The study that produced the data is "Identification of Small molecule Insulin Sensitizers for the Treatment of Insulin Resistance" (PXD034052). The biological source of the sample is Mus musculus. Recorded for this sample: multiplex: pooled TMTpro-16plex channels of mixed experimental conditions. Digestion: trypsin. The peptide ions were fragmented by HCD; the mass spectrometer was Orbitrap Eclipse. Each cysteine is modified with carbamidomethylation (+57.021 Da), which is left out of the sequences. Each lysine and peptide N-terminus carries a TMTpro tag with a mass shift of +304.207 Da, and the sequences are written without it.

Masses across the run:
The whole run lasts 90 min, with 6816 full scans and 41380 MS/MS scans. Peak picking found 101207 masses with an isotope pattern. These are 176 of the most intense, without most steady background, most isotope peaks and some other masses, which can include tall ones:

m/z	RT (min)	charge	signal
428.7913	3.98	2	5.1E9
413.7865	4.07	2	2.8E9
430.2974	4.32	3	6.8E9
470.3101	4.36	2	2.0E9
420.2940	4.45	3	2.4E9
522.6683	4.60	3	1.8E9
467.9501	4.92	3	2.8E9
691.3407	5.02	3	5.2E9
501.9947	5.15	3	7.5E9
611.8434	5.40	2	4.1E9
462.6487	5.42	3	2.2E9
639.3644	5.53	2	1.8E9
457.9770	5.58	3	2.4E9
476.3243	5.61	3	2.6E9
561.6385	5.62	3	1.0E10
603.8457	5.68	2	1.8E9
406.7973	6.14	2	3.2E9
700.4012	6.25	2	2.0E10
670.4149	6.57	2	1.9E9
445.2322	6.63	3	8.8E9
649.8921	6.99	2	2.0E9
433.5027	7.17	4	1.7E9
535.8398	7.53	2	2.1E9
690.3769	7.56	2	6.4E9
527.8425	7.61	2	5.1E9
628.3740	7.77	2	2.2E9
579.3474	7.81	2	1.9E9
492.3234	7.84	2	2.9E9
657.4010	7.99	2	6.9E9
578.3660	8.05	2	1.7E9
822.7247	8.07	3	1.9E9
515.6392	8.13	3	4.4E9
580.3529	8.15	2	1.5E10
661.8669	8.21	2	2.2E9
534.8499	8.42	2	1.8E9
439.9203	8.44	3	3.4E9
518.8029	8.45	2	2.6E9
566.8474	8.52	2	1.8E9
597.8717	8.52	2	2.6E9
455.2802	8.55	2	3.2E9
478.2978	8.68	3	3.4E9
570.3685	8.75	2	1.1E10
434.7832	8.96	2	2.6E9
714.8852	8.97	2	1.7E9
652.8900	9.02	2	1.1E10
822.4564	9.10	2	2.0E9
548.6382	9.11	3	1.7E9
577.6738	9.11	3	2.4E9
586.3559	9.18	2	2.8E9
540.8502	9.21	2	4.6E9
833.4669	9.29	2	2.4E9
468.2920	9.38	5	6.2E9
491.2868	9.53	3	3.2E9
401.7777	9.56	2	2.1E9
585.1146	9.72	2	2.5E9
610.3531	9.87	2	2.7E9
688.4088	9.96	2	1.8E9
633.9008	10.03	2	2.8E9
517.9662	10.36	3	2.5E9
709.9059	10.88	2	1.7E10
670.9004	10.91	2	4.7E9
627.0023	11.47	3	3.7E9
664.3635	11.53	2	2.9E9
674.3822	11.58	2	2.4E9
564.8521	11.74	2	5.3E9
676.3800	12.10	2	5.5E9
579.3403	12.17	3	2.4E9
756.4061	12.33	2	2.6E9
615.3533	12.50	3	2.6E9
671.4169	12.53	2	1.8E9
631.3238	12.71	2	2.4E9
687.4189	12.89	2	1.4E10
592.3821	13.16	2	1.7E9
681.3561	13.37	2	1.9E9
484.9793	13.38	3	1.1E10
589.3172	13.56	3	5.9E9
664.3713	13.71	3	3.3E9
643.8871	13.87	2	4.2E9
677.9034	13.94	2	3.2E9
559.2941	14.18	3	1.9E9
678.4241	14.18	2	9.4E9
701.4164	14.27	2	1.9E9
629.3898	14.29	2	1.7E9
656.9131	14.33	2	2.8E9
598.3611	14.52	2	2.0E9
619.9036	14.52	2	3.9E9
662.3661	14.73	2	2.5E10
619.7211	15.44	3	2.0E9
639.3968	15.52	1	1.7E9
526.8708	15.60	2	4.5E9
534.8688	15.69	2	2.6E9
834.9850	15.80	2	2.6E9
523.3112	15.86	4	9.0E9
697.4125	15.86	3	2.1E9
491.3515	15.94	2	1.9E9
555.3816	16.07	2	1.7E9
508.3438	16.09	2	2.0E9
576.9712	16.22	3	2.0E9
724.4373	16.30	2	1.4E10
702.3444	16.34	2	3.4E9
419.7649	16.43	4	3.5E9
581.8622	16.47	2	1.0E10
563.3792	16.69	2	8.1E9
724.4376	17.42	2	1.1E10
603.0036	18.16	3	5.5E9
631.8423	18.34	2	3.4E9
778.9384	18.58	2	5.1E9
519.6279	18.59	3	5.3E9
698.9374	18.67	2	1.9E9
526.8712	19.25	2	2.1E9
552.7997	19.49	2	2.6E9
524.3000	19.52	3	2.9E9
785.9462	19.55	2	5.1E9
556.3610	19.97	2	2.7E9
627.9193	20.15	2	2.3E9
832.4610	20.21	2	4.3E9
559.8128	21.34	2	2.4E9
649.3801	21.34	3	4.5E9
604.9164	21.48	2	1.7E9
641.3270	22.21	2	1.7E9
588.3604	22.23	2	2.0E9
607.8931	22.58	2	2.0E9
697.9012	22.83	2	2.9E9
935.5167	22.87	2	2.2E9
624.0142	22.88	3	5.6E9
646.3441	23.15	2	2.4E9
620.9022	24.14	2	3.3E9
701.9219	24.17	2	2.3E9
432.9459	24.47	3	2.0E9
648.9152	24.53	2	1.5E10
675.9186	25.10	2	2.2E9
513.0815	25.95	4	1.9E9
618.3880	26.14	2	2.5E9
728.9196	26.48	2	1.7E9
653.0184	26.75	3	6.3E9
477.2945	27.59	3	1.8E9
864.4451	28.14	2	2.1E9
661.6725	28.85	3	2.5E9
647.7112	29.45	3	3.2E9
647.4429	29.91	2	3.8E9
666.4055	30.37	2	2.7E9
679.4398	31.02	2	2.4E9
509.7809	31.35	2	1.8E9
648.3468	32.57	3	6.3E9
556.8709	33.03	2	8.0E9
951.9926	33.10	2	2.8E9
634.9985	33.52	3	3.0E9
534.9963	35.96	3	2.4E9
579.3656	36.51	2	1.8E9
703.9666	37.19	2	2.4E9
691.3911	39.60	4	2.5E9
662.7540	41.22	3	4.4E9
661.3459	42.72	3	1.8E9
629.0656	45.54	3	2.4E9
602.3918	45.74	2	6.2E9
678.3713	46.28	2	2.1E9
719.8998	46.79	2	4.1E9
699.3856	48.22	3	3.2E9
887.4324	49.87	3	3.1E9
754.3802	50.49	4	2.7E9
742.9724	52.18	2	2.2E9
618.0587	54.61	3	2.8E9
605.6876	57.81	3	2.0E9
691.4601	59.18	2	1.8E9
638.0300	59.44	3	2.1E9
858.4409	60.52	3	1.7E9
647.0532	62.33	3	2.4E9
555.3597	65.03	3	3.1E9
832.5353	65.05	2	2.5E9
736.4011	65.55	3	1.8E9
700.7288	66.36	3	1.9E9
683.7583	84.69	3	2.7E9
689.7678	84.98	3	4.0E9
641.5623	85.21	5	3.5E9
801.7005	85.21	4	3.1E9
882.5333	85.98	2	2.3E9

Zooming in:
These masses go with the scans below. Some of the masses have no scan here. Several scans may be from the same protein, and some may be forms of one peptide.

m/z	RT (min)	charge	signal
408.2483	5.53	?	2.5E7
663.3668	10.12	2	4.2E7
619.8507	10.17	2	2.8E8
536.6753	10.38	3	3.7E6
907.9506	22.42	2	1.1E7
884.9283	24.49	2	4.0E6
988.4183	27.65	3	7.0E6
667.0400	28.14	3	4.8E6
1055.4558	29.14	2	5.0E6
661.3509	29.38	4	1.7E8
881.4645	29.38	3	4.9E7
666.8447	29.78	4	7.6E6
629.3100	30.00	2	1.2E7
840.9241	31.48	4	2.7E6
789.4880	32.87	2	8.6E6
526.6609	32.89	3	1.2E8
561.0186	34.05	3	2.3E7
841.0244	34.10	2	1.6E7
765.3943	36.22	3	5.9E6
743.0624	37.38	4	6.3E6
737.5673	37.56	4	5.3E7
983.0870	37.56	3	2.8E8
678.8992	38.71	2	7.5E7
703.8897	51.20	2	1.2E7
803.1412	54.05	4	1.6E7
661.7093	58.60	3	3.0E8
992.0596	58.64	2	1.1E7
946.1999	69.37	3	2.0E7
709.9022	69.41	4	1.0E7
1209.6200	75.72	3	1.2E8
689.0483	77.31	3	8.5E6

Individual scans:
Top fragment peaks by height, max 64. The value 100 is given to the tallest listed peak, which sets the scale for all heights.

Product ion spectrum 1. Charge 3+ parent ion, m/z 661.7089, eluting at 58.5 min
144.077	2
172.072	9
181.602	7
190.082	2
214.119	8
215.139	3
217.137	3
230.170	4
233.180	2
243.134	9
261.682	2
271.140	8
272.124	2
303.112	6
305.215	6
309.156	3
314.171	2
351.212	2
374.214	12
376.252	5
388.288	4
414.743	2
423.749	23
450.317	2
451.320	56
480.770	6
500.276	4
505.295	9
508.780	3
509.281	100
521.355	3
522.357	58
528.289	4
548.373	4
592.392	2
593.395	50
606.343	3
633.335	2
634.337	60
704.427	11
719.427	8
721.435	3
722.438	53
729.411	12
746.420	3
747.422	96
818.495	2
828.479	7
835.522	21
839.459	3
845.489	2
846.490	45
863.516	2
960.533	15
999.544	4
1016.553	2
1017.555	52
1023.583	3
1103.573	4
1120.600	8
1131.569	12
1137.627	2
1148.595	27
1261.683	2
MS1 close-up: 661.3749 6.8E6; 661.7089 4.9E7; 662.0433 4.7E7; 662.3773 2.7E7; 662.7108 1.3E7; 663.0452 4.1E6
Leading candidate: AEEIVNGMIEAAK, 0.99
Fragment ions: 747.422 = b4; 634.337 = b3; 522.357 = y2; 451.320 = y1; 722.438 = y4; 1017.555 = b7; 593.395 = y3; 846.490 = b5; 1148.595 = b8; 835.522 = y5; 960.533 = b6; 729.411 = b4-H2O; 1131.569 = b8-NH3; 704.427 = y4-H2O; 243.134 = EI internal; 505.295 = b2; 172.072 = NG internal; 214.119 = VN internal; 1120.600 = y8-NH3; 271.140 = VNG internal; 719.427 = a4; 828.479 = b5-H2O; 303.112 = NGM internal; 305.215 = whole tag; 376.252 = b1; 999.544 = b7-H2O; 215.139 = EI-CO internal; 606.343 = a3; 1023.583 = y7; 144.077 = NG-CO internal; 261.682 = y2 2+; 818.495 = y5-NH3; 314.171 = IEA internal; 272.124 = EAA internal; 1261.683 = b9; 1137.627 = y8

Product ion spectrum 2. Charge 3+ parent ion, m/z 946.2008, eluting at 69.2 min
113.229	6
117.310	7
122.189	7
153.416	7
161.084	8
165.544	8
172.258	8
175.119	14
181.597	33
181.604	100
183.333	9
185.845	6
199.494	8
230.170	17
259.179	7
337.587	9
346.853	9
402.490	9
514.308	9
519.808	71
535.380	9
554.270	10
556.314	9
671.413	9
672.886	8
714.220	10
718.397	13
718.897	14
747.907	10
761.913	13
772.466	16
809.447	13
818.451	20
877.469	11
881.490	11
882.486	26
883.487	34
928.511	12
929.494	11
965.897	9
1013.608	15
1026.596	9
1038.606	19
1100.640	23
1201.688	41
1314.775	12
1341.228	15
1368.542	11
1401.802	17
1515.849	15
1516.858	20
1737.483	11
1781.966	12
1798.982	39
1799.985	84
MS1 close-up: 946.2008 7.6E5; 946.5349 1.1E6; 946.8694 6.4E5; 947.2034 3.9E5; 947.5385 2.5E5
Leading candidate: GKEDPWNSITSGALTGAILAAR, 0.90
Fragment ions: 519.808 = b4 2+; 1201.688 = y13; 1798.982 = y18; 1100.640 = y12; 1516.858 = y16 M+1; 818.451 = b9 2+; 1038.606 = b4; 1401.802 = y15; 772.466 = y8; 1013.608 = y11; 1515.849 = y16; 718.897 = b7 2+ M+1; 175.119 = y1; 718.397 = b7 2+; 761.913 = b8 2+; 809.447 = b9-H2O 2+; 1314.775 = y14; 1781.966 = y18-NH3; 671.413 = y7

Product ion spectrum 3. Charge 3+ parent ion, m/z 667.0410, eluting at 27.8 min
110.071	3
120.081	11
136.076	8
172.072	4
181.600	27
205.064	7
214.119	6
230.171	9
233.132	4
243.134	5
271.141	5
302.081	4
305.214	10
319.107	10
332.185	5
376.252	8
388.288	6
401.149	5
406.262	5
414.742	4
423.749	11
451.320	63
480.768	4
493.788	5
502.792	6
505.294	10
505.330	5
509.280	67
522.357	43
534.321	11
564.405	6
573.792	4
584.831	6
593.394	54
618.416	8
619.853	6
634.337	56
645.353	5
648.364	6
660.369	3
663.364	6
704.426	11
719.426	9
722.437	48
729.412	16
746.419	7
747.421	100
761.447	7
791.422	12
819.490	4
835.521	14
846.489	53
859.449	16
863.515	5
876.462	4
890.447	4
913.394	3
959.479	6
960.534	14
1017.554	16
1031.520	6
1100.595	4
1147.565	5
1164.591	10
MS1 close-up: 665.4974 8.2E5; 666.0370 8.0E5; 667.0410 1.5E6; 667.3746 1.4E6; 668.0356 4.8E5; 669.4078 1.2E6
Compared with scan 1, this peptide measures about 16.00 Da heavier. The peaks in common include scan 1's b5, b6, b7, y1, y2, y3, y4 and y5. Shifted by that mass: scan 1's b8 to 1164.591.
Leading candidate: AEEIVNGM[Oxidation]IEAAK, 0.99
Fragment ions: 747.421 = b4; 451.320 = y1; 634.337 = b3; 593.394 = y3; 846.489 = b5; 722.437 = y4; 522.357 = y2; 1017.554 = b7; 729.412 = b4-H2O; 835.521 = y5; 960.534 = b6; 704.426 = y4-H2O; 319.107 = NGM[Oxidation] internal; 505.294 = b2; 305.214 = whole tag; 1164.591 = b8; 719.426 = a4; 376.252 = b1; 205.064 = GM[Oxidation] internal; 214.119 = VN internal; 505.330 = y2-NH3; 243.134 = EI internal; 1147.565 = b8-NH3; 271.141 = VNG internal; 172.072 = NG internal; 1100.595 = b8-CH4SO

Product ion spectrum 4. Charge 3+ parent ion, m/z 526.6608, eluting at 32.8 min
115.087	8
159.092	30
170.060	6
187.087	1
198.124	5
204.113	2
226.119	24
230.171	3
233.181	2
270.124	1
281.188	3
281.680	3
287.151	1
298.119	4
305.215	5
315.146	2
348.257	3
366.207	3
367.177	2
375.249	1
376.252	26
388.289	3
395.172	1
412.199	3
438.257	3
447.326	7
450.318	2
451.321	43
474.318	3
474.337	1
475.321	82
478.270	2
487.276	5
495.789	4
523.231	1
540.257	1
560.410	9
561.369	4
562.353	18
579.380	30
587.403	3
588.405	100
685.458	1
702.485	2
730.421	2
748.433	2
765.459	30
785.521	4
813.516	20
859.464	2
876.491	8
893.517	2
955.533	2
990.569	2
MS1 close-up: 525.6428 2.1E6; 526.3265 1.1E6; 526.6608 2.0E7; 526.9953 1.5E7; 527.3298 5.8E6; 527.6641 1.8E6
Leading candidate: AVIPQWQK, 0.99
Fragment ions: 588.405 = b3; 475.321 = b2; 451.321 = y1; 159.092 = imm(W); 765.459 = y3; 579.380 = y2; 376.252 = b1; 226.119 = PQ internal; 813.516 = b5; 562.353 = y2-NH3; 560.410 = a3; 876.491 = y4-NH3; 447.326 = a2; 305.215 = whole tag; 487.276 = y5-NH3 2+; 198.124 = PQ-CO internal; 785.521 = a5; 495.789 = y5 2+; 561.369 = y2-H2O; 348.257 = a1; 412.199 = PQW internal; 281.680 = y2-NH3 2+; 893.517 = y4; 748.433 = y3-NH3; 990.569 = y5; 315.146 = QW internal; 685.458 = b4; 540.257 = PQWQ internal; 287.151 = QW-CO internal

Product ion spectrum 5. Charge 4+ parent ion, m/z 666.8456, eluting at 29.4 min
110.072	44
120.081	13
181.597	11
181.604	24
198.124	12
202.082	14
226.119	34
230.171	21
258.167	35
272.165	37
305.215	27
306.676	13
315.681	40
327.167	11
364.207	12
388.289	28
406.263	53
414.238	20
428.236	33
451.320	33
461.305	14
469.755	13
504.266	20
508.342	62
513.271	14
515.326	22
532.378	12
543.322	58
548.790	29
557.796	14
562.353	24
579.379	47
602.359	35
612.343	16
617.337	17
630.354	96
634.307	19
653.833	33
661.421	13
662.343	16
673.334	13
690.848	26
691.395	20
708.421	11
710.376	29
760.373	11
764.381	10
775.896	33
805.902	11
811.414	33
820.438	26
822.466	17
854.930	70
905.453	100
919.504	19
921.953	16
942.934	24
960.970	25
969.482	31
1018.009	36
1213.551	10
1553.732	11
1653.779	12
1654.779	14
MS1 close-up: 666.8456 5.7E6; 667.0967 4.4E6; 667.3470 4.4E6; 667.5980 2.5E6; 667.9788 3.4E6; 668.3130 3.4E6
Leading candidate: THSPQTSAMLFTVDNEAGK with a sodium ion in place of a proton (+21.982 Da); the site is not settled, 0.90
Fragment ions: 905.453 = y14 2+; 630.354 = b3; 854.930 = y13 2+; 508.342 = y2; 543.322 = b2; 406.263 = b1; 579.379 = y3; 110.072 = imm(H); 315.681 = b3 2+; 272.165 = b2 2+; 1018.009 = y16 2+; 602.359 = a3; 226.119 = PQ internal; 653.833 = y9 2+; 428.236 = b5 2+; 451.320 = y1; 775.896 = y11 2+; 811.414 = y12 2+; 969.482 = y15 2+; 710.376 = y10 2+; 548.790 = b8-H2O 2+; 305.215 = whole tag; 960.970 = y15-NH3 2+; 562.353 = y3-NH3; 515.326 = a2; 691.395 = y4-NH3; 822.466 = y5; 612.343 = b3-H2O; 921.953 = b14 2+; 662.343 = parent-H2O 4+; 513.271 = b7-H2O 2+; 557.796 = b8 2+; 120.081 = imm(F); 469.755 = b6-H2O 2+; 306.676 = b3-H2O 2+; 198.124 = PQ-CO internal; 364.207 = b4 2+; 708.421 = y4; 327.167 = PQT internal

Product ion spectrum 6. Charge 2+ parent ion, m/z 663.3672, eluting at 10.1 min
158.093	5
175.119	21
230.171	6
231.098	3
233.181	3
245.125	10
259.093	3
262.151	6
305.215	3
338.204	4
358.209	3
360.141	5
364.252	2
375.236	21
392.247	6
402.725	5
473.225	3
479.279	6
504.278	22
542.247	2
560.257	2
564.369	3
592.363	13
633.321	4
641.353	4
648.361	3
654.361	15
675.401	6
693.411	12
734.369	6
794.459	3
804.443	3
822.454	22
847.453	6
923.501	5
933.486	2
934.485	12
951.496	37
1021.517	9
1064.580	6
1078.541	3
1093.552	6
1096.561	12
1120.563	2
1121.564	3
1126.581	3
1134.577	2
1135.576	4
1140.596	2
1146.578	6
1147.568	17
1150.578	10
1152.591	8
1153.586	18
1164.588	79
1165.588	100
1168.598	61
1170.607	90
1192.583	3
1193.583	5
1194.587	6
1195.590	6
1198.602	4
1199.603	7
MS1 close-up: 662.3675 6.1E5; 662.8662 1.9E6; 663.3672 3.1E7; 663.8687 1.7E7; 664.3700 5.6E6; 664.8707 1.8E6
Leading candidate: SSLTEEISR, 0.99
Fragment ions: 951.496 = b6; 504.278 = y4; 822.454 = b5; 175.119 = y1; 375.236 = y3; 654.361 = parent-H2O 2+; 592.363 = b3; 693.411 = b4; 934.485 = y8; 245.125 = y2-NH3; 1064.580 = b7; 479.279 = b2; 847.453 = y7; 392.247 = b1; 262.151 = y2; 734.369 = y6; 675.401 = b4-H2O; 923.501 = a6; 158.093 = y1-NH3; 360.141 = TEE internal; 633.321 = y5; 358.209 = y3-NH3; 305.215 = whole tag; 804.443 = b5-H2O; 564.369 = a3; 794.459 = a5; 473.225 = LTEE internal; 933.486 = b6-H2O; 364.252 = a1

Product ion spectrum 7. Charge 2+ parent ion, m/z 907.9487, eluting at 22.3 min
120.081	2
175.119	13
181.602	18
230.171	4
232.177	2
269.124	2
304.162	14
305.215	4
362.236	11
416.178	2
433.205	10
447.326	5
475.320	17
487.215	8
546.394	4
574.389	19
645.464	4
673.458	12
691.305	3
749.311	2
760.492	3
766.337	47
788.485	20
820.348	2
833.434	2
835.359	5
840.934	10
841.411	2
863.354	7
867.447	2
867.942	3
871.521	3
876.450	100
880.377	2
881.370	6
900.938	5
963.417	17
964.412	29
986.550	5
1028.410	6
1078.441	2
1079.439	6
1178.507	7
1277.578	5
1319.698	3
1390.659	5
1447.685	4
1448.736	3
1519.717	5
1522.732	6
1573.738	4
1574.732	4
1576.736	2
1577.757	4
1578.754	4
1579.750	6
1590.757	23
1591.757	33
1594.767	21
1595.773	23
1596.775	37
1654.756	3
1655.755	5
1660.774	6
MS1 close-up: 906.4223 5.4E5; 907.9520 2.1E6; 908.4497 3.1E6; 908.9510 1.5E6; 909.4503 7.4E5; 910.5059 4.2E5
Leading candidate: GLVVDM[Oxidation]NGFEEER, 0.99
Fragment ions: 766.337 = y6; 788.485 = b5; 574.389 = b3; 963.417 = y8-CH4SO; 475.320 = b2; 304.162 = y2; 175.119 = y1; 673.458 = b4; 362.236 = b1; 433.205 = y3; 863.354 = y7-NH3; 447.326 = a2; 305.215 = whole tag; 645.464 = a4; 546.394 = a3; 691.305 = y5-H2O; 871.521 = b6-CH4SO; 760.492 = a5; 1078.441 = y9-CH4SO; 880.377 = y7; 749.311 = y6-NH3; 416.178 = y3-NH3; 120.081 = imm(F)

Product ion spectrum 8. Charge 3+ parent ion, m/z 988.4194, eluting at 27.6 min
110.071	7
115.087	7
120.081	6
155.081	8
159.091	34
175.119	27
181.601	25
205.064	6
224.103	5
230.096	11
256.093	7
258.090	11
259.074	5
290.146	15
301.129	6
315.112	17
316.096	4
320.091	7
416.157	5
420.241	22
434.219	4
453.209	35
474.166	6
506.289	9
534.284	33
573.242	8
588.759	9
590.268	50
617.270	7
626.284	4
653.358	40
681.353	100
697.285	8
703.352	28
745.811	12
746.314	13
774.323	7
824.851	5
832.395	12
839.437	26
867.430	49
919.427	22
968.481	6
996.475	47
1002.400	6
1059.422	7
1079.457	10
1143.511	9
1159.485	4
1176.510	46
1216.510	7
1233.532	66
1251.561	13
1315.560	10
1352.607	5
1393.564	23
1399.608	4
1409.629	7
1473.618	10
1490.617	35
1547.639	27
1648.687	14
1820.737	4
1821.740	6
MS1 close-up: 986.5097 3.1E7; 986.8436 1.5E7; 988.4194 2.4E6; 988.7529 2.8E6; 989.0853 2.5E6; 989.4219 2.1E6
Leading candidate: DNFWEM[Oxidation]GDTGPCGPCSEIHYDR, 0.99
Fragment ions: 681.353 = b3; 1233.532 = y10; 590.268 = y4; 867.430 = b4; 996.475 = b5; 1176.510 = y9; 653.358 = a3; 453.209 = y3; 1490.617 = y12; 159.091 = imm(W); 534.284 = b2; 703.352 = y5; 1547.639 = y13; 175.119 = y1; 839.437 = a4; 1393.564 = y11; 420.241 = b1; 919.427 = y7; 315.112 = GPC internal; 290.146 = y2; 1648.687 = y14; 1251.561 = b8-CH4SO; 746.314 = y12 2+ M+1; 832.395 = y6; 745.811 = y12 2+; 230.096 = PC-CO internal; 258.090 = PC internal; 1079.457 = y8; 1473.618 = b10; 1315.560 = b8; 1143.511 = b6; 588.759 = y9 2+; 506.289 = a2; 697.285 = y11 2+; 155.081 = GP internal; 573.242 = y4-NH3; 774.323 = y13 2+; 110.071 = imm(H); 617.270 = y10 2+; 1216.510 = y10-NH3; 1409.629 = b10-CH4SO; 320.091 = M[Oxidation]GD internal; 474.166 = PCSE internal; 968.481 = a5; 301.129 = HY internal; 1821.740 = y16 M+1; 120.081 = imm(F); 205.064 = M[Oxidation]G internal; 824.851 = y14 2+; 416.157 = HYD internal; 1352.607 = b9-CH4SO; 1159.485 = y9-NH3; 1820.737 = y16

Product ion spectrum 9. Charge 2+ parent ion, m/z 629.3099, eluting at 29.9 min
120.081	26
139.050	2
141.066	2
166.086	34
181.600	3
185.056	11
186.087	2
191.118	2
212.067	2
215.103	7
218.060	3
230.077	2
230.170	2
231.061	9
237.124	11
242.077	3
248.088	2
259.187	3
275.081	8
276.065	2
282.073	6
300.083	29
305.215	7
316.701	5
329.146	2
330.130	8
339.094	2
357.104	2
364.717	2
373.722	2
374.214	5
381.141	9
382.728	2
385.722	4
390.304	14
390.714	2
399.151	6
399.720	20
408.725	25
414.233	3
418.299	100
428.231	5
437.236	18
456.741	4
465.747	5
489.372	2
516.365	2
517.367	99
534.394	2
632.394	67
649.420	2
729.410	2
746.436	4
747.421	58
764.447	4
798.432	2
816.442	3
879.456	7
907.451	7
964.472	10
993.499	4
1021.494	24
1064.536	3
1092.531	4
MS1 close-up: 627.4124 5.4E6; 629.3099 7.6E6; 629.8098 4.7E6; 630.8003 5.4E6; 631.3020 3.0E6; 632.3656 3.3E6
Leading candidate: IVDDCGGAF, 0.99
Fragment ions: 418.299 = b1; 517.367 = b2; 632.394 = b3; 747.421 = b4; 166.086 = y1; 120.081 = imm(F); 1021.494 = b7; 390.304 = a1; 237.124 = y2; 964.472 = b6; 231.061 = DD internal; 330.130 = VDD internal; 275.081 = CGG internal; 907.451 = b5; 879.456 = a5; 305.215 = whole tag; 215.103 = VD internal; 1092.531 = b8; 993.499 = a7; 218.060 = CG internal; 1064.536 = a8; 186.087 = GGA internal; 276.065 = DC internal; 489.372 = a2; 729.410 = b4-H2O

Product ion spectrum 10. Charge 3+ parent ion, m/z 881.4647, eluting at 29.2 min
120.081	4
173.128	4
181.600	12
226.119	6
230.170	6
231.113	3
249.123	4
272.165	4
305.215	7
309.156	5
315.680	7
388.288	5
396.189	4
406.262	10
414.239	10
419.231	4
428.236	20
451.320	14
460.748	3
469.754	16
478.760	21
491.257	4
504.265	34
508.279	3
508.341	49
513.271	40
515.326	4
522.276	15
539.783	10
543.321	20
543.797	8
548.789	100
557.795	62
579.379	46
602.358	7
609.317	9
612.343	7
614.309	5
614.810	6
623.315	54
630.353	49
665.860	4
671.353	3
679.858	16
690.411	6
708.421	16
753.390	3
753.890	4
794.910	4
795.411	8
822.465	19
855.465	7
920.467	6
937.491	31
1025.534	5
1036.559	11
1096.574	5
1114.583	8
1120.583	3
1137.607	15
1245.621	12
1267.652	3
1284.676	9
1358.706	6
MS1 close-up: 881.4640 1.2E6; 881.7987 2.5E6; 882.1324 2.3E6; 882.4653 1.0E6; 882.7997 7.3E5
Relative to scan 5, this peptide measures about 21.98 Da lighter. Recurring here: that scan's b3 2+, b5 2+, b8 2+, y1, y2, y3, y4 and y5.
Leading candidate: THSPQTSAMLFTVDNEAGK, 0.99
Fragment ions: 548.789 = b8-H2O 2+; 557.795 = b8 2+; 623.315 = b9 2+; 630.353 = b3; 508.341 = y2; 579.379 = y3; 513.271 = b7-H2O 2+; 937.491 = y6; 478.760 = b6 2+; 428.236 = b5 2+; 543.321 = b2; 822.465 = y5; 679.858 = b10 2+; 469.754 = b6-H2O 2+; 708.421 = y4; 1137.607 = y8; 522.276 = b7 2+; 451.320 = y1; 1245.621 = b9; 1036.559 = y7; 406.262 = b1; 1284.676 = y9; 1114.583 = b8; 795.411 = b12-H2O 2+ M+1; 612.343 = b3-H2O; 602.358 = a3; 305.215 = whole tag; 855.465 = b5; 315.680 = b3 2+; 1358.706 = b10; 690.411 = y4-H2O; 226.119 = PQ internal; 920.467 = y6-NH3; 614.810 = b9-H2O 2+ M+1; 614.309 = b9-H2O 2+; 1096.574 = b8-H2O; 1025.534 = b7-H2O; 753.890 = b11 2+ M+1; 419.231 = b5-H2O 2+; 272.165 = b2 2+; 794.910 = b12-H2O 2+; 249.123 = FT internal; 515.326 = a2; 120.081 = imm(F); 1267.652 = y9-NH3; 1120.583 = y8-NH3; 753.390 = b11 2+; 231.113 = FT-H2O internal

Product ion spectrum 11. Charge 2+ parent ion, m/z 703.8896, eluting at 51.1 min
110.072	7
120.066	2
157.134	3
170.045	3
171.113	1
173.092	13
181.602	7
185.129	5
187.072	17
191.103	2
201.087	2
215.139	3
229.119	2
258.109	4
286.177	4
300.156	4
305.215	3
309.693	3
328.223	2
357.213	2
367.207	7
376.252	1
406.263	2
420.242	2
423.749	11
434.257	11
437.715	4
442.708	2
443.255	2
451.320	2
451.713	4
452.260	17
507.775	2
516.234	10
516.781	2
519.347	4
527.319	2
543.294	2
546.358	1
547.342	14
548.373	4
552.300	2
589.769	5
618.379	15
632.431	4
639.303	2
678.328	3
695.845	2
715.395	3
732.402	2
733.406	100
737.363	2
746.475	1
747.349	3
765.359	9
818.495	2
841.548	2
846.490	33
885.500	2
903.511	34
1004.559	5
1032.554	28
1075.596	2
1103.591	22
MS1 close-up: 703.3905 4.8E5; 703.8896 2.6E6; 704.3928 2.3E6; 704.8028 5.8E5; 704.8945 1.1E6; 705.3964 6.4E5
Leading candidate: EIADLGEALAT, 0.99
Fragment ions: 733.406 = b4; 903.511 = b6; 846.490 = b5; 1032.554 = b7; 1103.591 = b8; 187.072 = AD internal; 618.379 = b3; 547.342 = b2; 173.092 = y2-H2O; 434.257 = b1; 185.129 = IA internal; 1004.559 = a7; 300.156 = IAD internal; 519.347 = a2; 258.109 = GEA internal; 286.177 = y3-H2O; 715.395 = b4-H2O; 157.134 = IA-CO internal; 305.215 = whole tag; 191.103 = y2; 885.500 = b6-H2O; 1075.596 = a8; 201.087 = EA internal; 818.495 = a5; 406.263 = a1; 357.213 = y4-H2O; 229.119 = DL internal; 120.066 = y1; 171.113 = LG internal

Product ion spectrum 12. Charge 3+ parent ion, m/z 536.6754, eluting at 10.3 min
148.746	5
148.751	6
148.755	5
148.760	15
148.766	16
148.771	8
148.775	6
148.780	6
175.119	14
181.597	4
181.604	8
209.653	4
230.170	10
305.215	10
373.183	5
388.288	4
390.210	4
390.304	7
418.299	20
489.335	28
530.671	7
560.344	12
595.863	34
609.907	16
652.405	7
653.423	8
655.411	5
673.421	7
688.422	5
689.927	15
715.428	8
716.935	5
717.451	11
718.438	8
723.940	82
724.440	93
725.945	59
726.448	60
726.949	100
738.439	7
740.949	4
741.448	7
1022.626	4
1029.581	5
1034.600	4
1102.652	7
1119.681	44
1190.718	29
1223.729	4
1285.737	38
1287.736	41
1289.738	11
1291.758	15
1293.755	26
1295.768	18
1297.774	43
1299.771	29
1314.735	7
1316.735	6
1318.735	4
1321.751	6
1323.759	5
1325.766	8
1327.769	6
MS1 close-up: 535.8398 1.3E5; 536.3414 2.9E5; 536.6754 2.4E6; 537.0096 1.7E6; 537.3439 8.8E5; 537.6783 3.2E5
Leading candidate: IAPSLKSQR, 0.99
Fragment ions: 1119.681 = y7; 595.863 = y8 2+; 1190.718 = y8; 489.335 = b2; 418.299 = b1; 609.907 = b6 2+; 175.119 = y1; 560.344 = y7 2+; 717.451 = b8 2+; 305.215 = whole tag; 653.423 = b7 2+; 673.421 = b4; 390.304 = a1; 530.671 = parent-H2O 3+; 1102.652 = y7-NH3; 655.411 = b4-H2O; 373.183 = y3-NH3; 390.210 = y3; 1022.626 = y6

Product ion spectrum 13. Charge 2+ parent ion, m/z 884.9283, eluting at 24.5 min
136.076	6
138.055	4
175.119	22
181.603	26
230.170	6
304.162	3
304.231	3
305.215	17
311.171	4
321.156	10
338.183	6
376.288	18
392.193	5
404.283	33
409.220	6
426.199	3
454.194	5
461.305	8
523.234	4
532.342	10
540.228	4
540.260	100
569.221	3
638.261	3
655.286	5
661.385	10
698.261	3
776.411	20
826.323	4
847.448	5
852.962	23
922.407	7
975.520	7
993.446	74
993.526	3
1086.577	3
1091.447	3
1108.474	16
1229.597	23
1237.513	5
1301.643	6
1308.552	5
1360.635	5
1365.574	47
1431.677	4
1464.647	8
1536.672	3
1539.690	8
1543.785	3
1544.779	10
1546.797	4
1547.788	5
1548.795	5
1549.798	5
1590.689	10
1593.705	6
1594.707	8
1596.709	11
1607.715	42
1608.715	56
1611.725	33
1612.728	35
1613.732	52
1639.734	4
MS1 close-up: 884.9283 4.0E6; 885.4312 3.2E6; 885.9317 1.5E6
Leading candidate: VGAEDAD[Dehydrated]GIDMAYR, 0.85
Fragment ions: 540.260 = y4; 993.446 = y9; 1365.574 = y13; 404.283 = b1; 1229.597 = b10; 175.119 = y1; 776.411 = b5; 376.288 = a1; 305.215 = whole tag; 1108.474 = y10; 321.156 = y2-NH3; 532.342 = b3; 661.385 = b4; 461.305 = b2; 922.407 = y8; 136.076 = imm(Y); 409.220 = y3; 338.183 = y2; 1308.552 = y12; 655.286 = y5; 1360.635 = b11; 1237.513 = y11; 847.448 = b6; 392.193 = y3-NH3; 523.234 = y4-NH3; 1431.677 = b12; 638.261 = y5-NH3; 1091.447 = y10-NH3

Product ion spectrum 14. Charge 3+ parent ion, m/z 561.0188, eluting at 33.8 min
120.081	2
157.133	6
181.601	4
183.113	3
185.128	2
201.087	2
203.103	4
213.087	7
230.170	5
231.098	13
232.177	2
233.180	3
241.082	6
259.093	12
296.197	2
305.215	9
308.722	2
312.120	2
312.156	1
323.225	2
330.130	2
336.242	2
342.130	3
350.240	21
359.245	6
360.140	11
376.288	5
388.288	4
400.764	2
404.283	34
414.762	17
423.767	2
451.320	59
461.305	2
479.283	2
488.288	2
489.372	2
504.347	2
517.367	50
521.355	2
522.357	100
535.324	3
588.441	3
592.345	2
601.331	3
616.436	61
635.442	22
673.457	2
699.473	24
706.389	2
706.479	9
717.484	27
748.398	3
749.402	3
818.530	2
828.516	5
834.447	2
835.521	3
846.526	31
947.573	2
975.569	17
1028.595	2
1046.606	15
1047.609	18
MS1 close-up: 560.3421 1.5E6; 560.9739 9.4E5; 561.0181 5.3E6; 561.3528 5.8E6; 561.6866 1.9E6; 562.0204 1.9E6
Leading candidate: VIVTEEAIAK, 0.99
Fragment ions: 522.357 = y2; 616.436 = b3; 451.320 = y1; 517.367 = b2; 404.283 = b1; 846.526 = b5; 717.484 = b4; 699.473 = b4-H2O; 635.442 = y3; 1047.609 = y7-H2O; 975.569 = b6; 1046.606 = b7; 231.098 = TE internal; 259.093 = EE internal; 360.140 = TEE internal; 305.215 = whole tag; 706.479 = y4; 213.087 = TE-H2O internal; 157.133 = AI-CO internal; 241.082 = EE-H2O internal; 376.288 = a1; 828.516 = b5-H2O; 203.103 = TE-CO internal; 342.130 = TEE-H2O internal; 588.441 = a3; 835.521 = y5; 818.530 = a5; 185.128 = AI internal; 201.087 = EA internal; 947.573 = a6; 330.130 = EEA internal; 489.372 = a2; 312.120 = EEA-H2O internal; 504.347 = y2-H2O; 1028.595 = b7-H2O

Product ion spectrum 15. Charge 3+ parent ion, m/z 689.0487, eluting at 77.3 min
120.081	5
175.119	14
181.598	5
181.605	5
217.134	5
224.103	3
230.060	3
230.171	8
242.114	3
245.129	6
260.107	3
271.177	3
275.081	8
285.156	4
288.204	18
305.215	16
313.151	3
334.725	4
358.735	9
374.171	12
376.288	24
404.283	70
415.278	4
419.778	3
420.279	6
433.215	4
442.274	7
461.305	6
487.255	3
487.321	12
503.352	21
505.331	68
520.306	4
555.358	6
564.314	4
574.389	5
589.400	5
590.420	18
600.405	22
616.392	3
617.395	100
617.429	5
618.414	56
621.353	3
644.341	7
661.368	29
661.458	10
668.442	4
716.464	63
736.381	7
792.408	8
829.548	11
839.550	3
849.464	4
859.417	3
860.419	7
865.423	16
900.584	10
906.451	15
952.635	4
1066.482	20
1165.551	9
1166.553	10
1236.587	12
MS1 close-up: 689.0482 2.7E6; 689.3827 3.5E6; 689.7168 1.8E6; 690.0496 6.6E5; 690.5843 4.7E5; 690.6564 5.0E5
Leading candidate: VVNVLAVCNMPFEIR, 0.99
Fragment ions: 617.395 = b3; 404.283 = b1; 716.464 = b4; 661.368 = y5; 376.288 = a1; 503.352 = b2; 1066.482 = y8; 288.204 = y2; 305.215 = whole tag; 906.451 = y7; 175.119 = y1; 374.171 = PFE internal; 1236.587 = y10; 829.548 = b5; 900.584 = b6; 1166.553 = y9 M+1; 1165.551 = y9; 792.408 = y6; 275.081 = CN internal; 644.341 = y5-NH3; 245.129 = PF internal; 217.134 = PF-CO internal; 589.400 = a3; 120.081 = imm(F); 564.314 = y4; 487.255 = PFEI internal; 260.107 = VC internal; 271.177 = y2-NH3

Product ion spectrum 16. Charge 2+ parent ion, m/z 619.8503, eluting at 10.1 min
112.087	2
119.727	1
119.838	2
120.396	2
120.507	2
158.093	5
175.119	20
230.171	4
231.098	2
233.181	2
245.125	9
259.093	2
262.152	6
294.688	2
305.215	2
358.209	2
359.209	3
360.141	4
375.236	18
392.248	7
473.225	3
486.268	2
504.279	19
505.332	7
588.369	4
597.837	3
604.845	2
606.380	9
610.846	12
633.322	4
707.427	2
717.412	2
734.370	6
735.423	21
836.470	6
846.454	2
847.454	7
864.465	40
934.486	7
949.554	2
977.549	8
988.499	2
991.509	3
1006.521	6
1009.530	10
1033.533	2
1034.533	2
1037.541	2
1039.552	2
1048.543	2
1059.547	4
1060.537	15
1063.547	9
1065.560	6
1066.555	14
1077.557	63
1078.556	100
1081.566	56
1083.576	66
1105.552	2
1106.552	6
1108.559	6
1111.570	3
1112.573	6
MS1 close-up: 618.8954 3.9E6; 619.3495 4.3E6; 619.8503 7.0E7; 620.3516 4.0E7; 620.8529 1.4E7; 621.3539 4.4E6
Against scan 6, this peptide measures about 87.03 Da lighter. The peaks in common include that scan's b1, y1, y2, y3, y4, y5, y6 and y7. Moved by the same mass: that scan's b3 to 505.332 (b2 here), b4 to 606.380 (b3 here), b5 to 735.423 (b4 here), b6 to 864.465 (b5 here), b7 to 977.549 (b6 here).
Leading candidate: SLTEEISR, 0.99
Fragment ions: 864.465 = b5; 735.423 = b4; 175.119 = y1; 504.279 = y4; 375.236 = y3; 610.846 = parent-H2O 2+; 245.125 = y2-NH3; 606.380 = b3; 977.549 = b6; 847.454 = y7; 505.332 = b2; 392.248 = b1; 836.470 = a5; 734.370 = y6; 262.152 = y2; 158.093 = y1-NH3; 360.141 = TEE internal; 588.369 = b3-H2O; 633.322 = y5; 473.225 = LTEE internal; 358.209 = y3-NH3; 707.427 = a4; 305.215 = whole tag; 717.412 = b4-H2O; 949.554 = a6; 486.268 = y4-H2O; 846.454 = b5-H2O; 112.087 = imm(R-NH3)

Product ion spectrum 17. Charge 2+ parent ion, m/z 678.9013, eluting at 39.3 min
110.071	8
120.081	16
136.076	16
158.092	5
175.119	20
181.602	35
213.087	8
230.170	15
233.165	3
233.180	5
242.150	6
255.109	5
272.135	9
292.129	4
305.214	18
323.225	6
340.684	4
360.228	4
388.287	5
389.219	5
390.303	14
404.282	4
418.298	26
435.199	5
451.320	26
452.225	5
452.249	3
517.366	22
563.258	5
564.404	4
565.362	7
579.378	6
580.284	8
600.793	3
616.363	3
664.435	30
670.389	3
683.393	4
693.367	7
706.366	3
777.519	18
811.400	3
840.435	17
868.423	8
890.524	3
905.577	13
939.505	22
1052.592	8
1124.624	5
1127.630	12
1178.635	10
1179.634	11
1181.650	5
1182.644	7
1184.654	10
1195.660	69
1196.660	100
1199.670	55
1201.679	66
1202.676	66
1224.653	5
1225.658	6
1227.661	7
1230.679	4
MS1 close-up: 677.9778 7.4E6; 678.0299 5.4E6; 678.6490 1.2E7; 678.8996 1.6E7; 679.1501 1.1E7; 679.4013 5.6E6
Leading candidate: LVFIQYNR, 0.99
Fragment ions: 664.435 = b3; 418.298 = b1; 517.366 = b2; 939.505 = y7; 175.119 = y1; 777.519 = b4; 305.214 = whole tag; 840.435 = y6; 120.081 = imm(F); 136.076 = imm(Y); 390.303 = a1; 905.577 = b5; 272.135 = y2-NH3; 580.284 = y4; 693.367 = y5; 435.199 = y3-NH3; 389.219 = FIQ internal; 563.258 = y4-NH3; 452.225 = y3; 158.092 = y1-NH3; 360.228 = VFI internal; 670.389 = parent-NH3 2+

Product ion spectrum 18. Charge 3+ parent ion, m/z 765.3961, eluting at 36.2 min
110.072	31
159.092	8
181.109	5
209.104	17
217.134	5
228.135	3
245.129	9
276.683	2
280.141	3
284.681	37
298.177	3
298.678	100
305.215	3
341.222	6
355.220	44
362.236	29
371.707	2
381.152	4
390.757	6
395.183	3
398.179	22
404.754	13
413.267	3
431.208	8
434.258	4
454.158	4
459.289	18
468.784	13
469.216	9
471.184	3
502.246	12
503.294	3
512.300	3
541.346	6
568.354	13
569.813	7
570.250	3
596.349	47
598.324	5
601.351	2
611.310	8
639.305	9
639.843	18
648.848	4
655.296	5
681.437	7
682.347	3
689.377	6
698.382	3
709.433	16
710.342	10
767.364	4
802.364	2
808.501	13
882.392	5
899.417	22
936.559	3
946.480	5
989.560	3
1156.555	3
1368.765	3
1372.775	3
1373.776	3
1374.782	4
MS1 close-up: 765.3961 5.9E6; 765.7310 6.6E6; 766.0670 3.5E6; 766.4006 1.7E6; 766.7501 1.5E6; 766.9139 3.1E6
Leading candidate: GPHLVQSDGTVPFWAHAGN, 0.99
Fragment ions: 298.678 = b3 2+; 596.349 = b3; 355.220 = b4 2+; 110.072 = imm(H); 362.236 = b1; 398.179 = y4; 899.417 = y8; 459.289 = b2; 639.843 = b10-H2O 2+; 209.104 = AH internal; 709.433 = b4; 808.501 = b5; 404.754 = b5 2+; 568.354 = a3; 468.784 = b6 2+; 502.246 = PFWA internal; 710.342 = PFWAHA internal; 469.216 = y5; 639.305 = PFWAH internal; 245.129 = PF internal; 159.092 = imm(W); 431.208 = PFW internal; 681.437 = a4; 569.813 = b8 2+; 689.377 = b11-H2O 2+; 655.296 = y6; 217.134 = PF-CO internal; 181.109 = AH-CO internal; 882.392 = y8-NH3; 598.324 = b9 2+; 381.152 = y4-NH3; 648.848 = b10 2+; 280.141 = AHA internal; 395.183 = WAH internal; 1156.555 = y11; 936.559 = b6; 698.382 = b11 2+; 512.300 = b7 2+; 298.177 = TVP internal; 228.135 = VQ internal; 305.215 = whole tag; 503.294 = b7-H2O 2+; 802.364 = y7

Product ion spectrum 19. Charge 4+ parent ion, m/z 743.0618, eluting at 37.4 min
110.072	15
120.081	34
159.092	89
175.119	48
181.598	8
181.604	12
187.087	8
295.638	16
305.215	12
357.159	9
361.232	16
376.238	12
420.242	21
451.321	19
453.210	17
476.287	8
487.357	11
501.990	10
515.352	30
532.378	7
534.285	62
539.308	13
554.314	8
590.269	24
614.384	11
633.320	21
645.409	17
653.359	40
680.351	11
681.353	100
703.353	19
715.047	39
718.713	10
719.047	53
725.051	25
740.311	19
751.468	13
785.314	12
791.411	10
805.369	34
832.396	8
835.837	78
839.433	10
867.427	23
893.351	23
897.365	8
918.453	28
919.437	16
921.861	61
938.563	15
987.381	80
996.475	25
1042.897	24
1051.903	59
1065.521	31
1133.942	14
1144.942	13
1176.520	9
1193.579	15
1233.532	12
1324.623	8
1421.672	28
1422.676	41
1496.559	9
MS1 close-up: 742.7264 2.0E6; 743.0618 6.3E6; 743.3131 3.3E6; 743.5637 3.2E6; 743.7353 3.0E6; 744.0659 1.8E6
Leading candidate: not identified

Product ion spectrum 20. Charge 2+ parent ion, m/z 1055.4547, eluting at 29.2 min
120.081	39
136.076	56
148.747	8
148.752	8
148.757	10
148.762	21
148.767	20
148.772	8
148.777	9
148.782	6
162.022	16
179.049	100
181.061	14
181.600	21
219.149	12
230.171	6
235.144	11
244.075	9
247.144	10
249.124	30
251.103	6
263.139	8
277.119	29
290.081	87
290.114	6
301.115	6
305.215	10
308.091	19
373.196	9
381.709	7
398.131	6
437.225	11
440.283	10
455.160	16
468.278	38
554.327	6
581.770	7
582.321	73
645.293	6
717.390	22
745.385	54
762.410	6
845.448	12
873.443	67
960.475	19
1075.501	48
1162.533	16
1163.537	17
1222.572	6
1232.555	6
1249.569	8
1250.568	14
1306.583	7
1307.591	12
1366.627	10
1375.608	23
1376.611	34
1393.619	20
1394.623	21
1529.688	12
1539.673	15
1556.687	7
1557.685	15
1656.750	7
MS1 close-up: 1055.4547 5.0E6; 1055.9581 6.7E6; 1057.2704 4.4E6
Leading candidate: YNYQSDSSGSYVFEC, 0.99
Fragment ions: 179.049 = y1; 290.081 = y2-H2O; 582.321 = b2; 873.443 = b4; 136.076 = imm(Y); 745.385 = b3; 1075.501 = b6; 120.081 = imm(F); 468.278 = b1; 1376.611 = b10-H2O M+1; 249.124 = FE-CO internal; 277.119 = FE internal; 1375.608 = b10-H2O; 717.390 = a3; 1394.623 = b10 M+1; 1393.619 = b10; 308.091 = y2; 960.475 = b5; 1163.537 = b7 M+1; 1162.533 = b7; 455.160 = y3; 219.149 = VF-CO internal; 845.448 = a4; 235.144 = YV-CO internal; 305.215 = whole tag; 440.283 = a1; 247.144 = VF internal; 263.139 = YV internal; 1249.569 = b8; 1556.687 = b11; 1306.583 = b9; 554.327 = a2; 251.103 = SY internal

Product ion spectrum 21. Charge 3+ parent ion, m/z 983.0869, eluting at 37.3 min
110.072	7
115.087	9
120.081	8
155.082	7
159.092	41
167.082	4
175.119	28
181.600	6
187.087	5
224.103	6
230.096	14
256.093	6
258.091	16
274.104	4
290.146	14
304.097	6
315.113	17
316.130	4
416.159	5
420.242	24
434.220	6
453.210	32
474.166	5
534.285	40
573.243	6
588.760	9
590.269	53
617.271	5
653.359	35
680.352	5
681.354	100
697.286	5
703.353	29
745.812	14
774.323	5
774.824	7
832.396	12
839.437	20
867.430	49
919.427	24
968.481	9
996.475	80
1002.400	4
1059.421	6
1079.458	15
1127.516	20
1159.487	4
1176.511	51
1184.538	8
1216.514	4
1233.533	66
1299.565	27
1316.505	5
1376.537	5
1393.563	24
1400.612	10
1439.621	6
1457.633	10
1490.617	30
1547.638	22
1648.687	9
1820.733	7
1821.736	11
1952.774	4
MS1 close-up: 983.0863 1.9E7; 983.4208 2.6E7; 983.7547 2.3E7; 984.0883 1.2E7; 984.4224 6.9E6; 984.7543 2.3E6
Relative to scan 8, the neutral mass is about 16.00 Da lighter. Recurring here: that scan's y11, y11 2+, y12, y12 2+, y13, y13 2+, y14 and y16. Shifted by that mass: that scan's b6 to 1127.516, b8 to 1299.565, b10 to 1457.633.
Leading candidate: DNFWEMGDTGPCGPCSEIHYDR, 0.99
Fragment ions: 681.354 = b3; 996.475 = b5; 1233.533 = y10; 590.269 = y4; 1176.511 = y9; 867.430 = b4; 159.092 = imm(W); 534.285 = b2; 653.359 = a3; 453.210 = y3; 1490.617 = y12; 703.353 = y5; 175.119 = y1; 1299.565 = b8; 919.427 = y7; 420.242 = b1; 1393.563 = y11; 1547.638 = y13; 1127.516 = b6; 839.437 = a4; 315.113 = GPC internal; 258.091 = PC internal; 1079.458 = y8; 290.146 = y2; 230.096 = PC-CO internal; 745.812 = y12 2+; 832.396 = y6; 1821.736 = y16 M+1; 1457.633 = b10; 1400.612 = b9; 1648.687 = y14; 588.760 = y9 2+; 968.481 = a5; 1184.538 = b7; 120.081 = imm(F); 774.824 = y13 2+ M+1; 1820.733 = y16; 155.082 = GP internal; 110.072 = imm(H); 573.243 = y4-NH3; 304.097 = MGD internal; 256.093 = GDT-H2O internal; 1439.621 = b10-H2O; 774.323 = y13 2+; 474.166 = PCSE internal; 617.271 = y10 2+; 1376.537 = y11-NH3; 697.286 = y11 2+; 416.159 = HYD internal; 1216.514 = y10-NH3; 316.130 = WE internal; 1159.487 = y9-NH3; 274.104 = GDT internal

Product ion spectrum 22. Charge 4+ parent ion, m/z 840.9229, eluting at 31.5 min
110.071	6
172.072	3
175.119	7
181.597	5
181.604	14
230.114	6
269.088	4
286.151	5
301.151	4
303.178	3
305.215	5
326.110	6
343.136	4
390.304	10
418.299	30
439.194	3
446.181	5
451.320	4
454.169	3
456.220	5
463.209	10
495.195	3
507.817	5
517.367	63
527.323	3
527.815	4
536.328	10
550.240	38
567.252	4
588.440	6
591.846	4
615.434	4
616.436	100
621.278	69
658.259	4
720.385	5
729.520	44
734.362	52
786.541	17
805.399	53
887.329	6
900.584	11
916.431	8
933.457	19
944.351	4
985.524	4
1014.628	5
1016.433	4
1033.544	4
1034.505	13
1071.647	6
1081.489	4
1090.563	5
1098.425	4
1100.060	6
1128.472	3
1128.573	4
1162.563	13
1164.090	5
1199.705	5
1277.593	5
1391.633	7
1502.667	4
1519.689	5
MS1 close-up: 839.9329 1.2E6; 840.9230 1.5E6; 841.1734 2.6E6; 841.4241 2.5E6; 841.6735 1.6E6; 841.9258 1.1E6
Leading candidate: IVVIGNNGQINYDHQNDGATQALASCQR, 0.99
Fragment ions: 616.436 = b3; 621.278 = y5; 517.367 = b2; 805.399 = y7; 734.362 = y6; 729.520 = b4; 550.240 = y4; 418.299 = b1; 933.457 = y8; 786.541 = b5; 1034.505 = y9; 1162.563 = y11; 900.584 = b6; 463.209 = y3; 390.304 = a1; 916.431 = y8-NH3; 175.119 = y1; 1391.633 = y13; 1100.060 = b17 2+; 588.440 = a3; 230.114 = TQ internal; 1071.647 = b8; 110.071 = imm(H); 1199.705 = b9; 1519.689 = y14; 1014.628 = b7; 1164.090 = b19 2+; 286.151 = y2-NH3; 305.215 = whole tag; 1277.593 = y12; 446.181 = y3-NH3; 1128.573 = b18 2+; 1081.489 = y19 2+; 301.151 = ATQ internal; 1502.667 = y14-NH3; 985.524 = b15 2+; 1033.544 = b16-H2O 2+; 343.136 = GNNG internal; 1016.433 = y18-NH3 2+; 303.178 = y2; 172.072 = GN internal; 495.195 = DHQN internal

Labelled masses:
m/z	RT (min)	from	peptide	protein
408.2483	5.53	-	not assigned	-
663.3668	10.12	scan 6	SSLTEEISR	Lman1
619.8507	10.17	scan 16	SLTEEISR	Lman1
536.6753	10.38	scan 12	IAPSLKSQR	Lman1
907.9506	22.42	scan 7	GLVVDM[Oxidation]NGFEEER	Aars1
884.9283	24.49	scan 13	VGAEDAD[Dehydrated]GIDMAYR	Aars1
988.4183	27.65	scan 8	DNFWEM[Oxidation]GDTGPCGPCSEIHYDR	Aars1
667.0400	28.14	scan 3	AEEIVNGM[Oxidation]IEAAK	Aars1
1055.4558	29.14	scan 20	YNYQSDSSGSYVFEC	Aars1
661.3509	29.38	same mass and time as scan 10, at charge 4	THSPQTSAMLFTVDNEAGK	Aars1
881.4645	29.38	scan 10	THSPQTSAMLFTVDNEAGK	Aars1
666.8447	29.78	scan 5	THSPQTSAMLFTVDNEAGK and a sodium ion in place of a proton (+21.982 Da), position not fixed by the fragments	Aars1
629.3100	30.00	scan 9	IVDDCGGAF	Timm17a (or a close relative)
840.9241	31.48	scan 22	IVVIGNNGQINYDHQNDGATQALASCQR	Lman1
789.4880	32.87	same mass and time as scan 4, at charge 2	AVIPQWQK	Aars1
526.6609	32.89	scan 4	AVIPQWQK	Aars1
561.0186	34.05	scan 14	VIVTEEAIAK	Aars1
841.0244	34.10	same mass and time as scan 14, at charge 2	VIVTEEAIAK	Aars1
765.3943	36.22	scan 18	GPHLVQSDGTVPFWAHAGN	Lman1
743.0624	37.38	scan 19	not assigned	-
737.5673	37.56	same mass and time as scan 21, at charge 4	DNFWEMGDTGPCGPCSEIHYDR	Aars1
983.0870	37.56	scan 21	DNFWEMGDTGPCGPCSEIHYDR	Aars1
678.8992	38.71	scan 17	LVFIQYNR	Aars1
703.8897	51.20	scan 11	EIADLGEALAT	Aars1
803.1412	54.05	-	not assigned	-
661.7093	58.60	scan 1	AEEIVNGMIEAAK	Aars1
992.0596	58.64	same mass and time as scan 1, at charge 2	AEEIVNGMIEAAK	Aars1
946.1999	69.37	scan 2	GKEDPWNSITSGALTGAILAAR	Timm17a
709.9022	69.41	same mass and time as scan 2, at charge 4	GKEDPWNSITSGALTGAILAAR	Timm17a
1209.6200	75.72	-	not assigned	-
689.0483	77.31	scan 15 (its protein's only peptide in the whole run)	VVNVLAVCNMPFEIR	Tbpl1 (rests on one peptide)

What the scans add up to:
- Scans 1, 3, 4, 5, 7, 8, 10, 11, 13, 14, 17, 20 and 21: 10 peptides of Alanine--tRNA ligase, cytoplasmic (Aars1, Q8BGQ7). These scans cover residues 173-194, 217-224, 283-296, 433-445, 487-501, 652-664, 738-747, 794-812 and 880-898 of its 968 residues.
- Scans 2 and 9: 2 peptides of Mitochondrial import inner membrane translocase subunit Tim17-A (Timm17a, Q9Z0V8). These scans cover residues 13-21 and 85-106 of its 171 residues. 1 of the peptides could also come from a close relative.
- Scans 6, 12, 16, 18 and 22: 5 peptides of Protein ERGIC-53 (Lman1, Q9D0F3). These scans cover residues 62-80, 90-98, 173-200 and 372-380 of its 517 residues.